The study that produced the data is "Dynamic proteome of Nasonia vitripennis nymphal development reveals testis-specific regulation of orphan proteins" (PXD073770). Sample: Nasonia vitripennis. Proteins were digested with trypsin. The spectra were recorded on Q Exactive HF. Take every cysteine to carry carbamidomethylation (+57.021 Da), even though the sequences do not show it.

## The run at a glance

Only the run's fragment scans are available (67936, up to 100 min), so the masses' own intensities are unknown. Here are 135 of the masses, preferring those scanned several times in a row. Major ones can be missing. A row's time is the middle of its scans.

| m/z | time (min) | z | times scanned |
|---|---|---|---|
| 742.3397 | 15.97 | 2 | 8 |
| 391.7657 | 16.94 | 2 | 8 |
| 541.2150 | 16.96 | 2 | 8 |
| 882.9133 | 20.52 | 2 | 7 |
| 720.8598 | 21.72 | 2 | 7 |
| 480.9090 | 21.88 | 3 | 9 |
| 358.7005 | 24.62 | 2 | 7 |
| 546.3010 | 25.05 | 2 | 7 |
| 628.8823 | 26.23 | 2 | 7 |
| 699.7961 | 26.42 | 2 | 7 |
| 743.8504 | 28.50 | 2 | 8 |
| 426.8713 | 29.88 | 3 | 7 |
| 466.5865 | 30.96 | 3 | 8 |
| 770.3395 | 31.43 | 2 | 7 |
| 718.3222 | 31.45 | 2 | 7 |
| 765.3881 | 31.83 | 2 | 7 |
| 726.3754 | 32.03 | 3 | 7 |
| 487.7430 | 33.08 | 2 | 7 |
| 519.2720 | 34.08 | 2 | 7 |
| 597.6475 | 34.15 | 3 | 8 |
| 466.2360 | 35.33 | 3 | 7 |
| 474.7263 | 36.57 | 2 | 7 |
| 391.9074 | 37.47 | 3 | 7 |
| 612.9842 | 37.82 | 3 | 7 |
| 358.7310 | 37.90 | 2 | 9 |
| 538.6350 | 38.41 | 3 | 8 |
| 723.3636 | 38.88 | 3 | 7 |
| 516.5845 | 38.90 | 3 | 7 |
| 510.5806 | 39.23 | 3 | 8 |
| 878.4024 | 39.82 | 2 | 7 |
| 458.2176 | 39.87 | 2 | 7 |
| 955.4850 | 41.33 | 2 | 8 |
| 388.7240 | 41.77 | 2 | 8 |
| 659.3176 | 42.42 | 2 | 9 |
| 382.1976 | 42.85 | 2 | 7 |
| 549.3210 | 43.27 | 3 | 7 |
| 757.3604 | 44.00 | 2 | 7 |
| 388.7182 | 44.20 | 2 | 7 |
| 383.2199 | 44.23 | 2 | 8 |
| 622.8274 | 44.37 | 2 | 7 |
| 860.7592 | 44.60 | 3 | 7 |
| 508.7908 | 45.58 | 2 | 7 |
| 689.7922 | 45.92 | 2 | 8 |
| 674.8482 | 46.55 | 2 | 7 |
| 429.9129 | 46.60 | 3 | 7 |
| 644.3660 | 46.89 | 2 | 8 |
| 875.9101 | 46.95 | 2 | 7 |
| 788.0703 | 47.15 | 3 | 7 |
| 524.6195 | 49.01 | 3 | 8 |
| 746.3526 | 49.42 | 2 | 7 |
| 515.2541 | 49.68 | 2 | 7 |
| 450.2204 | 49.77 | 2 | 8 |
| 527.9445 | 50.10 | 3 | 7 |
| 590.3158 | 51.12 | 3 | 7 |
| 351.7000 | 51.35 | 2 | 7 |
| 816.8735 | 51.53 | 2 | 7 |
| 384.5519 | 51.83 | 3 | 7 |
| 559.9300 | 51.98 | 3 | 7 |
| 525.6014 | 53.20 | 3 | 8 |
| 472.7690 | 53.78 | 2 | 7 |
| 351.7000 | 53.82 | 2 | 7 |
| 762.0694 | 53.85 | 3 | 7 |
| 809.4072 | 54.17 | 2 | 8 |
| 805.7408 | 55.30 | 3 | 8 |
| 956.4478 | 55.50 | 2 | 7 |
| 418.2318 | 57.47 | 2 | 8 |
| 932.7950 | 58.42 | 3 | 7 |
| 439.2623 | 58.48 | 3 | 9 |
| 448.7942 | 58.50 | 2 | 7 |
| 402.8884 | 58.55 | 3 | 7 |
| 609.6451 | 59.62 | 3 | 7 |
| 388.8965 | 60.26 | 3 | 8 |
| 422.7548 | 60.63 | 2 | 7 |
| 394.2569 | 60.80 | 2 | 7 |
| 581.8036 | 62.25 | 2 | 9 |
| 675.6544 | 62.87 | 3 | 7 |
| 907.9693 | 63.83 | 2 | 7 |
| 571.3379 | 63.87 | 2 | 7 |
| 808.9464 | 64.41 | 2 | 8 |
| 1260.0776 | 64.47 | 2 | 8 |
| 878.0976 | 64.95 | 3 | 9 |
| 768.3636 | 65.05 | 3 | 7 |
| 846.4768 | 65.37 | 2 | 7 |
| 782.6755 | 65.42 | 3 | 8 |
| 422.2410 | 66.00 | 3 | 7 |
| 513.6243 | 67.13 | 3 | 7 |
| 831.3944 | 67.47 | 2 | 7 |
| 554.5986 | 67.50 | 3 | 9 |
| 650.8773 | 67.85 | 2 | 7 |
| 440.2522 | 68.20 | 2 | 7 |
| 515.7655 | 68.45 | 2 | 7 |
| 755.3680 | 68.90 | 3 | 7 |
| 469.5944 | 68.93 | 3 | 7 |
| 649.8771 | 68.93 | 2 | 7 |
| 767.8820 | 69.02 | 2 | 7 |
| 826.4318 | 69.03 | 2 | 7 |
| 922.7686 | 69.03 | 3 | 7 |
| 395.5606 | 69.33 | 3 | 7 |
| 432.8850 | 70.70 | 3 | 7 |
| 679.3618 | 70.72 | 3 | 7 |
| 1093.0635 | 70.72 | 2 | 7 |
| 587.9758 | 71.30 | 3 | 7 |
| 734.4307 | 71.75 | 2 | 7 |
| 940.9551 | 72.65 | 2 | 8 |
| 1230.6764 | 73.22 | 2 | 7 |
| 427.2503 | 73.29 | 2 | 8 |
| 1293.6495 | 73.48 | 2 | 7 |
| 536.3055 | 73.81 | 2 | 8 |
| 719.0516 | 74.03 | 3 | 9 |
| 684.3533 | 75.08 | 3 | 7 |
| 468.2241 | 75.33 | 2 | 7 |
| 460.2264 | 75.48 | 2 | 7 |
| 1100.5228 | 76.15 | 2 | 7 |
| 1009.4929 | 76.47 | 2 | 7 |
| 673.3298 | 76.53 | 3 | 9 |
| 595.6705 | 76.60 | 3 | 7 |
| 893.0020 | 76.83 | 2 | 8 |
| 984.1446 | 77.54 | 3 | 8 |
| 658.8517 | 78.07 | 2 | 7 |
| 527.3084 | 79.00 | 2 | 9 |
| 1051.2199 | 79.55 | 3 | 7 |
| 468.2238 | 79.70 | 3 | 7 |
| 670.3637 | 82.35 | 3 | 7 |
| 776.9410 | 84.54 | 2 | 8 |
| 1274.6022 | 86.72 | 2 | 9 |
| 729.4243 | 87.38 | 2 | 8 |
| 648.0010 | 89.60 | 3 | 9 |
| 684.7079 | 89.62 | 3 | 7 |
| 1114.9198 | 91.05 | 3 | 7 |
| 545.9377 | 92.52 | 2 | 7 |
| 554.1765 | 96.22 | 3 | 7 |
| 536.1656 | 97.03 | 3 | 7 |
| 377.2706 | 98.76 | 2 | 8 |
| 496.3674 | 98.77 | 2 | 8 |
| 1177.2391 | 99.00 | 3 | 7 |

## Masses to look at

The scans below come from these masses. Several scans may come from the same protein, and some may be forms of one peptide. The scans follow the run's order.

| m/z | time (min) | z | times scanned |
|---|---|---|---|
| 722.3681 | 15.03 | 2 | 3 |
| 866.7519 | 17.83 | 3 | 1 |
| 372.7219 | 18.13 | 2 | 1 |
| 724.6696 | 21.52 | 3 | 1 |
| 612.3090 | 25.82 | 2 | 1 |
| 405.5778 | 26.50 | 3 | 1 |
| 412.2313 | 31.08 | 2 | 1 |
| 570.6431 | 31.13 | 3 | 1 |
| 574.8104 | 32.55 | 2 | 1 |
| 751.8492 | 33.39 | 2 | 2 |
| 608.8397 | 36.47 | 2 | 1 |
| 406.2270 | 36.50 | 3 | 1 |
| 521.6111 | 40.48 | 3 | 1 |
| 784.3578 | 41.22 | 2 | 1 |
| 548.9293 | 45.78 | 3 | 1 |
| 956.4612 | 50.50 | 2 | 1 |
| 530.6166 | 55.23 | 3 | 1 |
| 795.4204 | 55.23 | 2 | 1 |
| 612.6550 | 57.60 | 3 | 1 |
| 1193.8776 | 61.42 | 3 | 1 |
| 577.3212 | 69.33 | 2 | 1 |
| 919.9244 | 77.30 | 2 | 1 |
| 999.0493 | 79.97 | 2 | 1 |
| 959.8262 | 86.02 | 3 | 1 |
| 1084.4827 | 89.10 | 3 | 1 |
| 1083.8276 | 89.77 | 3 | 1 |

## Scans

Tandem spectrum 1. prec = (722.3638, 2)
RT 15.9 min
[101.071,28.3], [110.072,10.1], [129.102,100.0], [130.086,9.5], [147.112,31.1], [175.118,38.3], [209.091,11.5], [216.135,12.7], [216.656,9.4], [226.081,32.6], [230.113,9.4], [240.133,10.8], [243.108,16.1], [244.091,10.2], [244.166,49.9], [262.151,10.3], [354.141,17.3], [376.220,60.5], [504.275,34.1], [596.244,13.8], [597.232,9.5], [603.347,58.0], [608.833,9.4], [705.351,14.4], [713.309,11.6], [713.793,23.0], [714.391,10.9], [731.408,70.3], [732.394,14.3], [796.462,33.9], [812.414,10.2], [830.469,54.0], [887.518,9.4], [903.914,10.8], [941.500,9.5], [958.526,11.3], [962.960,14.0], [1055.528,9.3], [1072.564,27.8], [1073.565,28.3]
Interpretation: ENQNQVQVQTQK (near certain)
Interpreted peaks: immonium Q 101.071; y_1-H2O 129.102; y_1-NH3 130.086; y_1 147.112; b_2-H2O 226.081; int. QT 230.113; int. NQ 243.108; b_2 244.091; b_3-H2O 354.141; y_3 376.220; y_4 504.275; b_5-H2O 596.244; b_5-NH3 597.232; y_5 603.347; b_6 713.309; y_6-NH3 714.391; y_6 731.408; y_7 830.469; y_8-NH3 941.500; y_8 958.526; y_9-NH3 1055.528; y_9 1072.564; y_9 M+1 1073.565

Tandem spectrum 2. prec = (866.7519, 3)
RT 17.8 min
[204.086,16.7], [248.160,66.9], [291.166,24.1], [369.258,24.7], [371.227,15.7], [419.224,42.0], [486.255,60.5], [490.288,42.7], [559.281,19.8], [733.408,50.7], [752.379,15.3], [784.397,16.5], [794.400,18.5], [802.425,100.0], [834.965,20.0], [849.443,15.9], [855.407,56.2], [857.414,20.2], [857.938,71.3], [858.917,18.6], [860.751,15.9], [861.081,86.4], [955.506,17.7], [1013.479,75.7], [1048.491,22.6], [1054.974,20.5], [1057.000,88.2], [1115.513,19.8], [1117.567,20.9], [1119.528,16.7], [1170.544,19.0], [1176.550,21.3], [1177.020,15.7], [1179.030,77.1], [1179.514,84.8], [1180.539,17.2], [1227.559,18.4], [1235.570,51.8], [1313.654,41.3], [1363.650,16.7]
Interpretation: KIEDSPNNQNSNSSNHVKDEITK (very likely)
Interpreted peaks: y_2 248.160; b_3 371.227; b_4 486.255; y_4 490.288; y_6 733.408; p-H2O 3+ 860.751; p-NH3 3+ 861.081; y_18 2+ 1013.479; y_19-NH3 2+ 1048.491; b_19 2+ 1054.974; y_19 2+ 1057.000; y_21 2+ 1179.030; b_11 1227.559; y_22 2+ 1235.570

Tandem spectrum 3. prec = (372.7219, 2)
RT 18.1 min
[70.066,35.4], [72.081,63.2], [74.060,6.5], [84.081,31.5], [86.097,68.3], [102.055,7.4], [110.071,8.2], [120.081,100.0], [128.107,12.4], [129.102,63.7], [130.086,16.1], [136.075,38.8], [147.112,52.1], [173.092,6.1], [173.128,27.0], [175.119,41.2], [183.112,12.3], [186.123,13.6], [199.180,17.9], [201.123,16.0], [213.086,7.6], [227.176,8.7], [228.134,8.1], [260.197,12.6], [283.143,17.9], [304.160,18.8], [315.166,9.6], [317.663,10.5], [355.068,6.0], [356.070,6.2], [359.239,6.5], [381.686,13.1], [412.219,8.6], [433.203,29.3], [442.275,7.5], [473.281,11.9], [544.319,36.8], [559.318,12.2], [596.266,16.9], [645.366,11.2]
Interpretation: VTANALR (near certain)
Interpreted peaks: immonium V 72.081; immonium T 74.060; immonium L/I 86.097; a_2 173.128; y_1 175.119; b_2-H2O 183.112; b_2 201.123; y_3 359.239; y_4 473.281; y_5 544.319; y_6 645.366

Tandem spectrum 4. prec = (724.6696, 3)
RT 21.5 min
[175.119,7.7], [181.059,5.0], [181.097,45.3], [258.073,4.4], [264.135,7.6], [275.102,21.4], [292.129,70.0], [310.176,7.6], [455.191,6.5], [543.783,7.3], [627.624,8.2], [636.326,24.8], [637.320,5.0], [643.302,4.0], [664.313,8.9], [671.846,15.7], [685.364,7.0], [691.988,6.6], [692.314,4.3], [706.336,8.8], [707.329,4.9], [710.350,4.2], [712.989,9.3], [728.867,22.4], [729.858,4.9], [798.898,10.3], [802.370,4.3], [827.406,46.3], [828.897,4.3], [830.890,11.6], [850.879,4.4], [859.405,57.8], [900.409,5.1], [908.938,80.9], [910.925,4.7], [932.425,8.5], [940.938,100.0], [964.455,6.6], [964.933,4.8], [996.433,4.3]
Interpretation: YQYGGM[+15.9949]NAGQTGSRPSTPQR (near certain)
Interpreted peaks: y_1 175.119; a_2 264.135; b_2-NH3 275.102; b_2 292.129; b_3 455.191; y_10 2+ 543.783; y_18 3+ 627.624; y_12 2+ 636.326; y_13 2+ 671.846; y_6 685.364; y_14 2+ 728.867; y_16-CH4SO 2+ 798.898; y_17-CH4SO 2+ 827.406; y_16 2+ 830.890; y_17 2+ 859.405; y_18-CH4SO 2+ 908.938; y_18-NH3 2+ 932.425; y_18 2+ 940.938

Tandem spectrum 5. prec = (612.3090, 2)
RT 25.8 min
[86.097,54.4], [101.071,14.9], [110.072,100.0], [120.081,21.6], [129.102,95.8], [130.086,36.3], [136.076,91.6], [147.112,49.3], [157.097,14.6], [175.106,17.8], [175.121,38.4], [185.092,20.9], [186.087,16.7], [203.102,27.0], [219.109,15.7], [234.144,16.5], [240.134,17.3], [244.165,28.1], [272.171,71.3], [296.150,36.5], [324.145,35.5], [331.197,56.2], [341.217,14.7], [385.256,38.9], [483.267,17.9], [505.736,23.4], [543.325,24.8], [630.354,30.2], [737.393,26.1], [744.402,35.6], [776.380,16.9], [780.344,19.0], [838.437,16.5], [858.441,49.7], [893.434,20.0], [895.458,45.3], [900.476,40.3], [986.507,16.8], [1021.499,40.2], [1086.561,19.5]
Interpretation: HWAEQQLPSK (near certain)
Interpreted peaks: immonium L/I 86.097; immonium Q 101.071; immonium H 110.072; y_1-H2O 129.102; y_1-NH3 130.086; y_1 147.112; y_2 234.144; a_2 296.150; b_2 324.145; y_3 331.197; b_6 780.344; y_8 900.476; y_9 1086.561

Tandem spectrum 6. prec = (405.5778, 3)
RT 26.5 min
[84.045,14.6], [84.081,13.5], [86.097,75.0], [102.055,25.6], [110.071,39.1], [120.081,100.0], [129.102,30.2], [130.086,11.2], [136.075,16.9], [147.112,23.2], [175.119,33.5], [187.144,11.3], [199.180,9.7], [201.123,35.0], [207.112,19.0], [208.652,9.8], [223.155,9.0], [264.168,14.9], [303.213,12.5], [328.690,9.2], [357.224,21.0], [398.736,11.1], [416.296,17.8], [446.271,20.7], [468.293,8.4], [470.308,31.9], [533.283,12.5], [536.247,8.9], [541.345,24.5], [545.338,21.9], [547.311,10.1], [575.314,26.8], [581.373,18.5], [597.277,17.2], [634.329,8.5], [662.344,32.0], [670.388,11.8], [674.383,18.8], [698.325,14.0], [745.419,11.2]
Interpretation: RVTLAEELKR (near certain)
Interpreted peaks: immonium E-H2O 84.045; immonium K-NH3 84.081; immonium L/I 86.097; immonium E 102.055; b_2-NH3 2+ 120.081; y_1 175.119; int. VT 201.123; y_3 2+ 208.652; y_4-H2O 2+ 264.168; y_2 303.213; y_5-H2O 2+ 328.690; b_3 357.224; y_3 416.296; b_4 470.308; b_5 541.345; y_4 545.338; b_6 670.388; y_5 674.383; y_6 745.419

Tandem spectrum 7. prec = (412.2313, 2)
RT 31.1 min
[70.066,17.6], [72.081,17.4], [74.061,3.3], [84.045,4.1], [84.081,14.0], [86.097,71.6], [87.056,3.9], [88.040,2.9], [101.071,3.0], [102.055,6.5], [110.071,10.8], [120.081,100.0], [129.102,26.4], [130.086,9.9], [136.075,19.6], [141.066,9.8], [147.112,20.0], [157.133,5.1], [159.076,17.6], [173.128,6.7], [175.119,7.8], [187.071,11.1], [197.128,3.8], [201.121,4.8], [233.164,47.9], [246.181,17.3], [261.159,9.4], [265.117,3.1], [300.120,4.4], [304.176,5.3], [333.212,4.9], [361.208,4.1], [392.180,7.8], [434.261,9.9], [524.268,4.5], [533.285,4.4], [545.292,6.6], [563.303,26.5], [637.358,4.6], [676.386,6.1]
Interpretation: FLETSVK (near certain)
Interpreted peaks: immonium V 72.081; immonium T 74.061; immonium E-H2O 84.045; immonium K-NH3 84.081; immonium L/I 86.097; immonium E 102.055; immonium F 120.081; y_1-H2O 129.102; y_1-NH3 130.086; y_1 147.112; a_2 233.164; y_2 246.181; b_2 261.159; y_3 333.212; y_4 434.261; y_5-H2O 545.292; y_5 563.303; y_6 676.386

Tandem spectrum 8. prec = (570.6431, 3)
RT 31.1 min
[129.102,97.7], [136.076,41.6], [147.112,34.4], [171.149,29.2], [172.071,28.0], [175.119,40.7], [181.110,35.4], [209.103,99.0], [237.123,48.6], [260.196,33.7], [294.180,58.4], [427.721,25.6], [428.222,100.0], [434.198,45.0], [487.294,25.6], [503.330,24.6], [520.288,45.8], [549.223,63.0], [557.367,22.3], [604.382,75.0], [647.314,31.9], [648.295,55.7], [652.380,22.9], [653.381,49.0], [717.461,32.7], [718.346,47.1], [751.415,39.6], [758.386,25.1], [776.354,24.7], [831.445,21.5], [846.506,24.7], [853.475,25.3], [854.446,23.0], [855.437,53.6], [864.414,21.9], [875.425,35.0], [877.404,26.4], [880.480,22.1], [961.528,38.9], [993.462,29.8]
Interpretation: HAPTLTQDELTTVRK (near certain)
Interpreted peaks: y_1-H2O 129.102; y_1 147.112; a_2 181.110; b_2 209.103; y_5-NH3 2+ 294.180; y_4 503.330; b_5 520.288; y_5 604.382; y_6 717.461; y_13 2+ 751.415; y_7 846.506; b_8 864.414; y_8 961.528; b_9 993.462

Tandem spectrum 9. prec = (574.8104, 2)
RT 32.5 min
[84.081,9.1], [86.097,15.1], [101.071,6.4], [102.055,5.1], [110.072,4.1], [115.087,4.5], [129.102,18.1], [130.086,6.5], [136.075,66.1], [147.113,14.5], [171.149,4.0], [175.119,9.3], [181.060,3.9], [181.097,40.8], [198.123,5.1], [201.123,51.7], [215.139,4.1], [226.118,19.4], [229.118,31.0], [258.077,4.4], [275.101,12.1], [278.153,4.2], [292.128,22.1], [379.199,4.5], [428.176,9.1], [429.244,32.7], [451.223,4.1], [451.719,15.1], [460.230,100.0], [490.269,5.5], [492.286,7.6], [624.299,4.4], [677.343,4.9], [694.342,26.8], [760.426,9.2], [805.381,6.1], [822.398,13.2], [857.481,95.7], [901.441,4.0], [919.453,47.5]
Interpretation: YQPGSQITVR (very likely)
Interpreted peaks: immonium L/I 86.097; immonium Q 101.071; immonium Y 136.075; y_1 175.119; b_2-NH3 275.101; b_2 292.128; y_8 2+ 429.244; y_7 760.426; y_8 857.481
Probable co-eluting peptide: VEPQSDLTMK/2 at m/z 574.29, with y_1 147.113; b_2 229.118; y_2 278.153; y_3 379.199; y_4 492.286; y_6 694.342; y_7 822.398; y_8 919.453

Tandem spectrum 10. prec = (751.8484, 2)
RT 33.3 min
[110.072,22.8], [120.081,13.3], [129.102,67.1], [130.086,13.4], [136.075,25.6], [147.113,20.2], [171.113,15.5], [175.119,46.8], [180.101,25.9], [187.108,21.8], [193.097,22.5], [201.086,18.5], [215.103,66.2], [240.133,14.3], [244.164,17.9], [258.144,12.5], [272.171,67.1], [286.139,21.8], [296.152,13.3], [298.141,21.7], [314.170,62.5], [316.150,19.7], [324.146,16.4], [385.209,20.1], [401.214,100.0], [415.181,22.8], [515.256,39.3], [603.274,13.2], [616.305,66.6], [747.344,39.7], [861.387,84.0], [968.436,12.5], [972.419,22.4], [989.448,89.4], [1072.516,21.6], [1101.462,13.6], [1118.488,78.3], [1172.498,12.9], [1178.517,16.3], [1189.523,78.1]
Interpretation: VDVAEQNMTNPER (near certain)
Interpreted peaks: int. VA 171.113; y_1 175.119; a_2 187.108; int. AE 201.086; b_2 215.103; int. DVA 286.139; b_3 314.170; b_4 385.209; y_3 401.214; int. DVAE 415.181; y_4 515.256; y_5 616.305; y_6 747.344; y_7 861.387; y_8-NH3 972.419; y_8 989.448; y_9-NH3 1101.462; y_9 1118.488; y_10-NH3 1172.498; y_10 1189.523

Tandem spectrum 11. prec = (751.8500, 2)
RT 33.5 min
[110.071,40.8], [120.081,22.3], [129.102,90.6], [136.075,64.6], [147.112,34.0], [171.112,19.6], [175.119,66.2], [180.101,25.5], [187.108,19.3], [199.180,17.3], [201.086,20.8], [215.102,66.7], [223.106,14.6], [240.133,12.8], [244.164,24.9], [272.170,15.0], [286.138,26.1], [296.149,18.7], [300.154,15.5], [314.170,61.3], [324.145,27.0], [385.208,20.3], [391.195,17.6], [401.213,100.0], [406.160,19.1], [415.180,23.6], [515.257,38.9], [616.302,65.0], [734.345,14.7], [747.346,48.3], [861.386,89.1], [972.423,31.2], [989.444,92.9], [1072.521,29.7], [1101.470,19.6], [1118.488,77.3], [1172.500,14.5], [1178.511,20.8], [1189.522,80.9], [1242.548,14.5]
Same precursor as scan 10 and at about the same time. The peaks in common include that scan's y_3, y_4, y_5, y_6, y_7, y_8, y_9 and y_10.
Interpretation: VDVAEQNMTNPER (near certain)
Interpreted peaks: int. VA 171.112; y_1 175.119; a_2 187.108; int. AE 201.086; b_2 215.102; int. DVA 286.138; int. VAE 300.154; b_3 314.170; b_4 385.208; y_3 401.213; int. DVAE 415.180; y_4 515.257; y_5 616.302; y_6 747.346; y_7 861.386; y_8-NH3 972.423; y_8 989.444; y_9-NH3 1101.470; y_9 1118.488; y_10-NH3 1172.500; y_10 1189.522

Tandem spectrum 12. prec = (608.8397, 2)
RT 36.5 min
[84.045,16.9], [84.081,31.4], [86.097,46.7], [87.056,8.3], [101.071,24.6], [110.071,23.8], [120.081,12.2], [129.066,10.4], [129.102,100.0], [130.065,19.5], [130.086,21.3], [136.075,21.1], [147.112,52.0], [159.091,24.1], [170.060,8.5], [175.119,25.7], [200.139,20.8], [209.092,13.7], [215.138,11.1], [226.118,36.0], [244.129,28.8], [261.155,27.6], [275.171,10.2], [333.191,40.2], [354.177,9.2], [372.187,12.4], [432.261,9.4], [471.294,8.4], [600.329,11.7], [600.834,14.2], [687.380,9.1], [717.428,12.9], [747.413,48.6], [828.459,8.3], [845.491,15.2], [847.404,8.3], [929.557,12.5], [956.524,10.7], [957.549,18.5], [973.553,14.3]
Interpretation: DKQQATLVWK (near certain)
Interpreted peaks: immonium Q-NH3 84.045; immonium K-NH3 84.081; immonium L/I 86.097; immonium Q 101.071; y_1-H2O 129.102; y_1-NH3 130.086; y_1 147.112; immonium W 159.091; int. TL 215.138; b_2-H2O 226.118; b_2 244.129; y_2 333.191; b_3-H2O 354.177; b_3 372.187; y_3 432.261; p-NH3 2+ 600.329; p-NH3 2+ M+1 600.834; y_6 717.428; y_7-NH3 828.459; y_7 845.491; y_8-NH3 956.524; y_8 973.553

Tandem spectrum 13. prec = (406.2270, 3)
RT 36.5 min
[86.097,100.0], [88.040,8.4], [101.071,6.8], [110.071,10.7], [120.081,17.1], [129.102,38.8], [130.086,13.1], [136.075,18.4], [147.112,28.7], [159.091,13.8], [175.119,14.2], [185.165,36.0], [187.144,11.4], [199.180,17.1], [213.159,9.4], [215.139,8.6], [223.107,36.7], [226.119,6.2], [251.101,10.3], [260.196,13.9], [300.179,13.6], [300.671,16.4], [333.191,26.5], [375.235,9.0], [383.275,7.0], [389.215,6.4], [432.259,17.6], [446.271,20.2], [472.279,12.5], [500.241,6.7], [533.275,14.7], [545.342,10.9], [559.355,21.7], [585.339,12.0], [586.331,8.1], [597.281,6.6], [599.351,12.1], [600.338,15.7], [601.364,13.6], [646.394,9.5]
Same neutral mass as scan 12, at another charge and at about the same time. The peaks in common include that scan's y_1, y_2 and y_3.
Interpretation: DKQQATLVWK (near certain)
Interpreted peaks: immonium L/I 86.097; a_1 88.040; immonium Q 101.071; y_1-H2O 129.102; y_1-NH3 130.086; y_1 147.112; immonium W 159.091; b_2-H2O 226.119; y_2 333.191; y_3 432.259; b_4 500.241; y_4 545.342; y_5 646.394

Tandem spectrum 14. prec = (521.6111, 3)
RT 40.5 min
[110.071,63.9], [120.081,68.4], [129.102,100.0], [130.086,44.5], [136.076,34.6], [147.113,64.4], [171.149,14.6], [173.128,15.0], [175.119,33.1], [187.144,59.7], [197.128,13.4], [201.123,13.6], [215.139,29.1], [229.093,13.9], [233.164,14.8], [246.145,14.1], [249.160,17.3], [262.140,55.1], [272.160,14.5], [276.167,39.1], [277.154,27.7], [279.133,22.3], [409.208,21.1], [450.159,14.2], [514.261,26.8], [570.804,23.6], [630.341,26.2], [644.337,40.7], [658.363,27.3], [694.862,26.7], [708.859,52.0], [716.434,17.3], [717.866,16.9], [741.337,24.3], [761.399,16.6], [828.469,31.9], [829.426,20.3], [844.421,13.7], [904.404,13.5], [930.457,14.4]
Interpretation: LRELDRDELFEK (very likely)
Interpreted peaks: immonium F 120.081; y_1-H2O 129.102; y_1-NH3 130.086; y_1 147.113; b_8 2+ 514.261; b_9 2+ 570.804; b_10 2+ 644.337; b_11 2+ 708.859

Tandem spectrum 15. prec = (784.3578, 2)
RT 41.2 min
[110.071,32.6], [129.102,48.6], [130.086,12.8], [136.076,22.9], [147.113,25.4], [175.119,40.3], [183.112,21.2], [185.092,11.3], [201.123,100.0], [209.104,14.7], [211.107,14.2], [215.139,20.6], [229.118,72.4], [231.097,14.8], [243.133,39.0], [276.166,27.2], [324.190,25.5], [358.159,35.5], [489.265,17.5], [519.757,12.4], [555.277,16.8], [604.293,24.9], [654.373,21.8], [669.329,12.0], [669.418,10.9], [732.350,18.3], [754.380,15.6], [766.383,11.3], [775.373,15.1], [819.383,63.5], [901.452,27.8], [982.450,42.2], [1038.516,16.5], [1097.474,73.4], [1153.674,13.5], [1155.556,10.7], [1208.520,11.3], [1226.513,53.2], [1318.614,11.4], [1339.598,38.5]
Interpretation: EVLEDYSQDNEVK (near certain)
Interpreted peaks: y_1-H2O 129.102; y_1-NH3 130.086; immonium Y 136.076; y_1 147.113; a_2 201.123; b_2-H2O 211.107; int. LE-CO 215.139; b_2 229.118; int. LE 243.133; b_3-H2O 324.190; int. LED 358.159; y_4 489.265; y_5 604.293; y_6 732.350; y_7 819.383; y_8 982.450; y_9 1097.474; y_10 1226.513; y_11 1339.598

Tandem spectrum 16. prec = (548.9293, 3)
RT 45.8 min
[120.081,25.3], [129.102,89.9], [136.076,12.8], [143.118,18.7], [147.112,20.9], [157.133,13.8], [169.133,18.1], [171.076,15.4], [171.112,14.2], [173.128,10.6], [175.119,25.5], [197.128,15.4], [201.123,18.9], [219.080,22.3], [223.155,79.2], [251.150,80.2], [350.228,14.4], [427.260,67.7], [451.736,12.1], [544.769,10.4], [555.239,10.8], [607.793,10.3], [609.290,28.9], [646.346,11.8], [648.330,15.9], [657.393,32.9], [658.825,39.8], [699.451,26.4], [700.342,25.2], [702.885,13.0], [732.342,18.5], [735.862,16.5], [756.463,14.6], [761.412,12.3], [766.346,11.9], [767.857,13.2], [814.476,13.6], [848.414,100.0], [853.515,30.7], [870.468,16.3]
Interpretation: IDAMHDEVMQIQSK (toss-up)
Interpreted peaks: y_1-H2O 129.102; y_1 147.112; a_2 201.123; y_10 2+ 607.793; y_13 2+ 766.346

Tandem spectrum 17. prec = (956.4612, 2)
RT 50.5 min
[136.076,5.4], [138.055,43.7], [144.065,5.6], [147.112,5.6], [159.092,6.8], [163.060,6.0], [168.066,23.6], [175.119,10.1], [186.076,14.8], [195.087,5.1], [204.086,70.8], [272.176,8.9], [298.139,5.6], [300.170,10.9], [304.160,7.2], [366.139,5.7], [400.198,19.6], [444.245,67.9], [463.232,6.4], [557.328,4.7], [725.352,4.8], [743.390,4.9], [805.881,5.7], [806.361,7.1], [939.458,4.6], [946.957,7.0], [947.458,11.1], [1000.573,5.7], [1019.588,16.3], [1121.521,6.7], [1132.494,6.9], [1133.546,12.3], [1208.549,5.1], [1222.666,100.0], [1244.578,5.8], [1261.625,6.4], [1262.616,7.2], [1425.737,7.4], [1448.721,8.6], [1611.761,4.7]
Interpretation: WLYWQSQTEEQQKR selected as M+2 (likely); else WLYWQ[+0.9840]SQTEEQQKR selected as M+1 (long shot)
The extra dalton could be deamidation or an isotope peak.
Interpreted peaks for the first candidate: immonium Y 136.076; immonium W 159.092; y_1 175.119; a_2 272.176; b_2 300.170; b_3 463.232; y_12 2+ 805.881; p-NH3 2+ 946.957; p-NH3 2+ M+1 947.458; y_9 1133.546; y_10-NH3 1244.578

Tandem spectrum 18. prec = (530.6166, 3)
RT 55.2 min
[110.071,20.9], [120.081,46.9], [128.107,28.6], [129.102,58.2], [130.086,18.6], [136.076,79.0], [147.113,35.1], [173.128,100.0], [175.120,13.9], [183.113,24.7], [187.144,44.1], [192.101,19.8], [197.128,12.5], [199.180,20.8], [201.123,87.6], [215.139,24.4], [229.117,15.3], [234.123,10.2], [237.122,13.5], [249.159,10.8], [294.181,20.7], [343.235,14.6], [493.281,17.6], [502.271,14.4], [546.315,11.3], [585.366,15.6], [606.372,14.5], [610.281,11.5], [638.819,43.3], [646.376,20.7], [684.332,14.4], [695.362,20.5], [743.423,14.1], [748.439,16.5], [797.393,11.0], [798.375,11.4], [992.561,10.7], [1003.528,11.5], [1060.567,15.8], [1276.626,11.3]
Interpretation: VTLSEGPYHIAQFK (near certain)
Interpreted peaks: immonium H 110.071; immonium F 120.081; y_1-H2O 129.102; y_1-NH3 130.086; immonium Y 136.076; y_1 147.113; a_2 173.128; b_2-H2O 183.113; int. TL-CO 187.144; int. TL-H2O 197.128; b_2 201.123; int. TL 215.139; y_2 294.181; y_4 493.281; y_8 2+ 502.271; y_11 2+ 638.819; y_12 2+ 695.362; y_6 743.423; y_8 1003.528; y_9 1060.567; y_11 1276.626

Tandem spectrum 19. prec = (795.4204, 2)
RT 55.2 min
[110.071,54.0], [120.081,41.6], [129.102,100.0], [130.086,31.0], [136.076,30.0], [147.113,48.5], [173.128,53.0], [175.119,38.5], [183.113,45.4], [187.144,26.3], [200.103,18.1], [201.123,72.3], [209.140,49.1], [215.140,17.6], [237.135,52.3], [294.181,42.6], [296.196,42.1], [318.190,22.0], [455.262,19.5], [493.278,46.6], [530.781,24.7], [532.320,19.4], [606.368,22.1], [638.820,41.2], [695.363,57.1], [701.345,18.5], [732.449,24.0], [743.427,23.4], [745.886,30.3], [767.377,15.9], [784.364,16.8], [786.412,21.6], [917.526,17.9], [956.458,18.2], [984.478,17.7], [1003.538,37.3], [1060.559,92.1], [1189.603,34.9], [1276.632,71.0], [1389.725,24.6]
The same neutral mass as scan 18, in a different charge state and at about the same time. Shared peaks include that scan's y_2, y_4, y_6, y_8, y_9, y_11, y_11 2+ and y_12 2+.
Interpretation: VTLSEGPYHIAQFK (near certain)
Interpreted peaks: immonium H 110.071; immonium F 120.081; y_1-H2O 129.102; y_1-NH3 130.086; immonium Y 136.076; y_1 147.113; a_2 173.128; b_2-H2O 183.113; int. TL-CO 187.144; int. AQ 200.103; b_2 201.123; int. TL 215.140; y_2 294.181; b_3-H2O 296.196; y_4 493.278; y_9 2+ 530.781; y_11 2+ 638.820; y_12 2+ 695.363; y_6 743.427; y_13 2+ 745.886; p-H2O 2+ 786.412; b_9 984.478; y_8 1003.538; y_9 1060.559; y_10 1189.603; y_11 1276.632; y_12 1389.725

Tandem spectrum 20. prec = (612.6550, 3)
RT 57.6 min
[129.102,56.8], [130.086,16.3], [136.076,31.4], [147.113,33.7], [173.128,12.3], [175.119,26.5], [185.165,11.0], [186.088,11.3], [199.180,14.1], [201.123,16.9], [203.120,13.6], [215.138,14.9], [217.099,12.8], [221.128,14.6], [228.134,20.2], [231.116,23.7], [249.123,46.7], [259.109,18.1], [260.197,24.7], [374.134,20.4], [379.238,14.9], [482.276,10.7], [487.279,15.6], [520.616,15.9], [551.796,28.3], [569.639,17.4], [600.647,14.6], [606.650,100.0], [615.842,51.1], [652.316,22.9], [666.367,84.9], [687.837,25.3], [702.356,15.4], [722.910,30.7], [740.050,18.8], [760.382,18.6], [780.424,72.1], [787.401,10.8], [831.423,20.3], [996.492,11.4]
Interpretation: EFDLTKESELAELRR (near certain)
Interpreted peaks: y_1 175.119; int. LT 215.138; a_2 249.123; b_2-H2O 259.109; b_3-H2O 374.134; y_6 2+ 379.238; y_12 3+ 482.276; y_8 2+ 487.279; y_13 3+ 520.616; y_9 2+ 551.796; y_14 3+ 569.639; p-H2O 3+ 606.650; y_10 2+ 615.842; y_11 2+ 666.367; y_12 2+ 722.910; y_13 2+ 780.424; b_14 2+ 831.423

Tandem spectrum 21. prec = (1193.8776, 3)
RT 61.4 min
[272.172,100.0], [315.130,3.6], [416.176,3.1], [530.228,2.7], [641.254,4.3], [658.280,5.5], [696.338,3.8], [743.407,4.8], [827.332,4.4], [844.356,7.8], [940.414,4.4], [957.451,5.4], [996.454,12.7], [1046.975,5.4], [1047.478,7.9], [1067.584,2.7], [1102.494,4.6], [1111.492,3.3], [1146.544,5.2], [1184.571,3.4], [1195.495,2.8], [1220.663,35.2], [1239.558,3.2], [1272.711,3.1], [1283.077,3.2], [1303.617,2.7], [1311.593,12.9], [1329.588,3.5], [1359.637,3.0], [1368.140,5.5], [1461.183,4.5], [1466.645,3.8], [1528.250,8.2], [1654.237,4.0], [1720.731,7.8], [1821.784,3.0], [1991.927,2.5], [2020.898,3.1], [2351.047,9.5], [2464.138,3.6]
Interpretation: DAQTNQWIGSWAQTPNTNVHSECSAVTHADPR selected as M+1 (very likely)
Interpreted peaks: y_2 272.172; b_3 315.130; b_4 416.176; b_5 530.228; b_6-NH3 641.254; b_6 658.280; y_6 696.338; b_7-NH3 827.332; b_7 844.356; b_8-NH3 940.414; b_8 957.451; y_18 2+ 996.454; y_19 2+ 1046.975; y_19 2+ M+1 1047.478; y_20-NH3 2+ 1102.494; y_21 2+ 1146.544; y_22 2+ 1239.558; y_23 2+ 1283.077; y_24 2+ 1311.593; y_12 1329.588; y_25-NH3 2+ 1359.637; y_25 2+ 1368.140; y_26 2+ 1461.183; y_13 1466.645; b_30 2+ 1654.237; y_18 1991.927

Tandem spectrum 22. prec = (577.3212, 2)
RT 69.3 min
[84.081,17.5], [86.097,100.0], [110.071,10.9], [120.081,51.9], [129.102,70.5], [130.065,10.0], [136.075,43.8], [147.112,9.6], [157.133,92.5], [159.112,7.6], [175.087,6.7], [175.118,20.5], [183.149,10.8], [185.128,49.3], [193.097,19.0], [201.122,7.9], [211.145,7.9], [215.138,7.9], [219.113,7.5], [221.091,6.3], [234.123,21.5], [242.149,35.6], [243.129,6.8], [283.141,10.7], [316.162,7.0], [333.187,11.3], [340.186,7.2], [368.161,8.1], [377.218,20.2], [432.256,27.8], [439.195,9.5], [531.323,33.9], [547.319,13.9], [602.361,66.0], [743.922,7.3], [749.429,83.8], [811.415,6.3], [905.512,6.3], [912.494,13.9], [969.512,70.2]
Interpretation: ALGYFAVVTGR (near certain)
Interpreted peaks: immonium L/I 86.097; immonium F 120.081; immonium Y 136.075; a_2 157.133; y_1 175.118; b_2 185.128; int. GY-CO 193.097; int. VT 201.122; int. FA 219.113; int. GY 221.091; b_3 242.149; y_3-NH3 316.162; y_3 333.187; int. GYF 368.161; y_4 432.256; int. GYFA 439.195; y_5 531.323; y_6 602.361; y_7 749.429; y_8 912.494; y_9 969.512

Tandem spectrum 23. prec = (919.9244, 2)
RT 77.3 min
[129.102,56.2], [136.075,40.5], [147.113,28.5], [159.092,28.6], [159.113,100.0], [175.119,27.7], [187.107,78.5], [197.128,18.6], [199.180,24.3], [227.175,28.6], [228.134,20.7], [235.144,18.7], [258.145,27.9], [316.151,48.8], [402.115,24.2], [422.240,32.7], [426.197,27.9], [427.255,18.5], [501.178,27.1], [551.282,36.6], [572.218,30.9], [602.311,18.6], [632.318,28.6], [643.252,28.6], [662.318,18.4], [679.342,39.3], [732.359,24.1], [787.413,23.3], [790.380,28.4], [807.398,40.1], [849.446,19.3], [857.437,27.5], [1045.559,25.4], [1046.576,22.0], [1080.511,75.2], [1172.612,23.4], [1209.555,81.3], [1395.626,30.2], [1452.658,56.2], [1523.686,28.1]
Interpretation: SVEAGWECLQQEFQK (near certain)
Interpreted peaks: y_1-H2O 129.102; y_1 147.113; immonium W 159.092; a_2 159.113; b_2 187.107; y_2-NH3 258.145; b_3 316.151; y_3 422.240; b_5-H2O 426.197; y_4 551.282; y_5-NH3 662.318; y_5 679.342; y_6-NH3 790.380; y_6 807.398; y_8 1080.511; y_9 1209.555; y_10 1395.626; y_11 1452.658; y_12 1523.686

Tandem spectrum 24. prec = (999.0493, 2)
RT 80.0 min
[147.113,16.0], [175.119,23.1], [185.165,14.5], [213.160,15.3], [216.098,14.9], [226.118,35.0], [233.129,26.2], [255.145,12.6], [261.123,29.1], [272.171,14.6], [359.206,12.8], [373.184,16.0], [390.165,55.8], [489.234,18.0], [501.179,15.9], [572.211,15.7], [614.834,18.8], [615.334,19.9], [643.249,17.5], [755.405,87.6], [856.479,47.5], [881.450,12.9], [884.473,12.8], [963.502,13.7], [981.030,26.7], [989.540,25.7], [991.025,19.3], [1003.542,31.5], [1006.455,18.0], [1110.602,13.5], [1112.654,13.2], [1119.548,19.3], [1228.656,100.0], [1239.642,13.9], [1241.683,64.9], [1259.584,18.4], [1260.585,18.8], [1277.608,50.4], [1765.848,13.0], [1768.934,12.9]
Interpretation: ARGEILDEIVNLSQVSPR selected as M+1 (very likely)
Interpreted peaks: y_1 175.119; y_2-NH3 255.145; y_2 272.171; y_3 359.206; b_7 755.405; y_15 2+ 856.479; p-H2O 2+ 989.540; y_10 1112.654; y_11 1241.683; y_16 1768.934

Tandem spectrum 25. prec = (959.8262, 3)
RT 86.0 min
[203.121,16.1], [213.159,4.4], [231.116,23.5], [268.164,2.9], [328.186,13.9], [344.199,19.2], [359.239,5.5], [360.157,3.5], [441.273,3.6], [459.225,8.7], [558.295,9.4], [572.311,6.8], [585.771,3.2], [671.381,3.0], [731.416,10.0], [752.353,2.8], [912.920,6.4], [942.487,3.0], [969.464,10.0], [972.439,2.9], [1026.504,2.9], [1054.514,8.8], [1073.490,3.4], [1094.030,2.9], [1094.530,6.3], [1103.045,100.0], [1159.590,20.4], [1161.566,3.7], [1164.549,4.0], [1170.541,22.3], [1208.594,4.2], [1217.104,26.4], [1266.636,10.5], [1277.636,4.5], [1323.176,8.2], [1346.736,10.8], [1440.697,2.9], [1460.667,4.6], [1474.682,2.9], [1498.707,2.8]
Interpretation: MVLVDLPGIISTQTTEMAEDTRDAIR selected as M+2 (very likely)
Interpreted peaks: a_2 203.121; int. VL 213.159; b_2 231.116; int. LPG 268.164; int. LVD 328.186; b_3 344.199; y_3 359.239; int. LVDL 441.273; b_5 558.295; b_6 671.381; y_6 731.416; y_16 2+ 912.920; y_17 2+ 969.464; y_19 2+ 1054.514; y_20-H2O 2+ 1094.030; y_20-NH3 2+ 1094.530; y_20 2+ 1103.045; y_21 2+ 1159.590; y_22-NH3 2+ 1208.594; y_22 2+ 1217.104; y_23 2+ 1266.636; y_24 2+ 1323.176

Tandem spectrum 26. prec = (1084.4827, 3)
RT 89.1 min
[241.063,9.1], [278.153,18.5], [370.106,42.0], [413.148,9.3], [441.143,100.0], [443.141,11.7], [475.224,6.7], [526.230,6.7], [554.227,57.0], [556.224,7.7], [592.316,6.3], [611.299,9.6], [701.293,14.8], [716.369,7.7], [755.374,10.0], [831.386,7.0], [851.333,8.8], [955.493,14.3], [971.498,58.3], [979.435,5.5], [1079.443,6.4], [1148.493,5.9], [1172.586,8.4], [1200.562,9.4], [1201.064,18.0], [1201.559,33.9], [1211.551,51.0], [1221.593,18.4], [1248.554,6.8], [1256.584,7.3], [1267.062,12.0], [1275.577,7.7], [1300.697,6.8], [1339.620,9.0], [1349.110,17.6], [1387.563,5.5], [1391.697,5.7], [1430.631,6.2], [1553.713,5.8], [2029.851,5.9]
Interpretation: unknown

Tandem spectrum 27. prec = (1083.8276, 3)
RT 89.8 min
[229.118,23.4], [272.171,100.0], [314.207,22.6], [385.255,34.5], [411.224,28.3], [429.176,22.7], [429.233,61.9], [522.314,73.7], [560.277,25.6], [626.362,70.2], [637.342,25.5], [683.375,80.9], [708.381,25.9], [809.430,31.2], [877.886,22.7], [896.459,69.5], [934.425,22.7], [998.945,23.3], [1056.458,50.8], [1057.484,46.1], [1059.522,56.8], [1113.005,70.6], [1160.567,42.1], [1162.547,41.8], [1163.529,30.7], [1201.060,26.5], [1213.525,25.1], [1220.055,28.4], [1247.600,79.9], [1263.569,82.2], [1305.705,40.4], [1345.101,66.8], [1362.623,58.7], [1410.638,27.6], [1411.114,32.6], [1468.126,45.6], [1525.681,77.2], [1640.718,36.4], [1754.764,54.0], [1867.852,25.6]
Interpretation: SLIDMYSDVLDELNDYDSTYSTADHLPR selected as M+1 (near certain)
Interpreted peaks: int. ID 229.118; y_2 272.171; b_3 314.207; y_3 385.255; b_4-H2O 411.224; b_4 429.233; y_4 522.314; b_5 560.277; y_5 637.342; y_6 708.381; y_7 809.430; y_15 2+ 877.886; y_8 896.459; y_16 2+ 934.425; y_17 2+ 998.945; y_18 2+ 1056.458; y_9 1059.522; y_19 2+ 1113.005; y_10 1160.567; y_20 2+ 1162.547; y_21 2+ 1220.055; y_11 1247.600; y_22 2+ 1263.569; y_23 2+ 1345.101; y_12 1362.623; y_24 2+ 1410.638; y_25 2+ 1468.126; y_13 1525.681; y_14 1640.718; y_15 1754.764; y_16 1867.852

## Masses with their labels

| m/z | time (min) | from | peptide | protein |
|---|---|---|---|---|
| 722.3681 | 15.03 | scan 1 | ENQNQVQVQTQK | Serine/threonine-protein phosphatase (A0A7M7QI23) |
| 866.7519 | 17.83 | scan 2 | KIEDSPNNQNSNSSNHVKDEITK | Dynamin-like GTPase OPA1, mitochondrial (A0A7M7LSC7) |
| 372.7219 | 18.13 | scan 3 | VTANALR | Dynamin-like GTPase OPA1, mitochondrial (A0A7M7LSC7) |
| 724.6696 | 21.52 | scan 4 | YQYGGM[+15.9949]NAGQTGSRPSTPQR | Serine/threonine-protein phosphatase (A0A7M7QI23) |
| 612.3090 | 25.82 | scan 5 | HWAEQQLPSK | Dynamin-like GTPase OPA1, mitochondrial (A0A7M7LSC7) |
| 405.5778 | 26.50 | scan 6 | RVTLAEELKR | Dynamin-like GTPase OPA1, mitochondrial (A0A7M7LSC7) |
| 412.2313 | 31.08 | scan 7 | FLETSVK | Dynamin-like GTPase OPA1, mitochondrial (A0A7M7LSC7) |
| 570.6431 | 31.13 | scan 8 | HAPTLTQDELTTVRK | Dynamin-like GTPase OPA1, mitochondrial (A0A7M7LSC7) |
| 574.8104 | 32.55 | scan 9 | YQPGSQITVR | Reelin domain-containing protein (A0A7M7H4H8) |
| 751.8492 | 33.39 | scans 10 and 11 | VDVAEQNMTNPER | Dynamin-like GTPase OPA1, mitochondrial (A0A7M7LSC7) |
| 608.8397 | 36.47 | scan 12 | DKQQATLVWK | Reelin domain-containing protein (A0A7M7H4H8) |
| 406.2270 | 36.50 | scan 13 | DKQQATLVWK | Reelin domain-containing protein (A0A7M7H4H8) |
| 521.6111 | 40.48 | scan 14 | LRELDRDELFEK | Dynamin-like GTPase OPA1, mitochondrial (A0A7M7LSC7) |
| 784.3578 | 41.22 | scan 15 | EVLEDYSQDNEVK | Dynamin-like GTPase OPA1, mitochondrial (A0A7M7LSC7) |
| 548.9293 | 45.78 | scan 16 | IDAMHDEVMQIQSK (uncertain) | Dynamin-like GTPase OPA1, mitochondrial (A0A7M7LSC7), if the peptide is right |
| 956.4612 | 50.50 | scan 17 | WLYWQSQTEEQQKR selected as M+2 (uncertain) | Dynamin-like GTPase OPA1, mitochondrial (A0A7M7LSC7), if the peptide is right |
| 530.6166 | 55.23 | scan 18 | VTLSEGPYHIAQFK | Dynamin-like GTPase OPA1, mitochondrial (A0A7M7LSC7) |
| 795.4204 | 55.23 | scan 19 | VTLSEGPYHIAQFK | Dynamin-like GTPase OPA1, mitochondrial (A0A7M7LSC7) |
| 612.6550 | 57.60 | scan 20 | EFDLTKESELAELRR | Dynamin-like GTPase OPA1, mitochondrial (A0A7M7LSC7) |
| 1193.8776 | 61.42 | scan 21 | DAQTNQWIGSWAQTPNTNVHSECSAVTHADPR selected as M+1 | Reelin domain-containing protein (A0A7M7H4H8) |
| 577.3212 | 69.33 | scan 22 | ALGYFAVVTGR | Dynamin-like GTPase OPA1, mitochondrial (A0A7M7LSC7) |
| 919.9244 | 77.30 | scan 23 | SVEAGWECLQQEFQK | Dynamin-like GTPase OPA1, mitochondrial (A0A7M7LSC7) |
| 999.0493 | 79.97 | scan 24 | ARGEILDEIVNLSQVSPR selected as M+1 | Dynamin-like GTPase OPA1, mitochondrial (A0A7M7LSC7) |
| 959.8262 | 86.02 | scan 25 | MVLVDLPGIISTQTTEMAEDTRDAIR selected as M+2 | Dynamin-like GTPase OPA1, mitochondrial (A0A7M7LSC7) |
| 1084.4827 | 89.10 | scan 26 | not assigned | - |
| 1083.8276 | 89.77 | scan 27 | SLIDMYSDVLDELNDYDSTYSTADHLPR selected as M+1 | Dynamin-like GTPase OPA1, mitochondrial (A0A7M7LSC7) |

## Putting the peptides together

- Scans 1 and 4: 2 peptides of Serine/threonine-protein phosphatase (100120879, A0A7M7QI23). These scans cover residues 24-35 and 335-354 of its 360 residues.
- Scans 2, 3, 5, 6, 7, 8, 10, 11, 14, 15, 18, 19, 20, 22, 23, 24, 25 and 27: 16 peptides of Dynamin-like GTPase OPA1, mitochondrial (A0A7M7LSC7). These scans cover residues 169-191, 265-292, 331-344, 349-363, 396-421, 471-483, 497-507, 587-616, 661-685, 750-756, 808-822, 891-897, 914-926 and 934-943 of its 962 residues. Scans 16 and 17 may belong here too.
- Scans 9, 12, 13 and 21: 3 peptides of Reelin domain-containing protein (100115148, A0A7M7H4H8). These scans cover residues 60-69 and 84-125 of its 158 residues.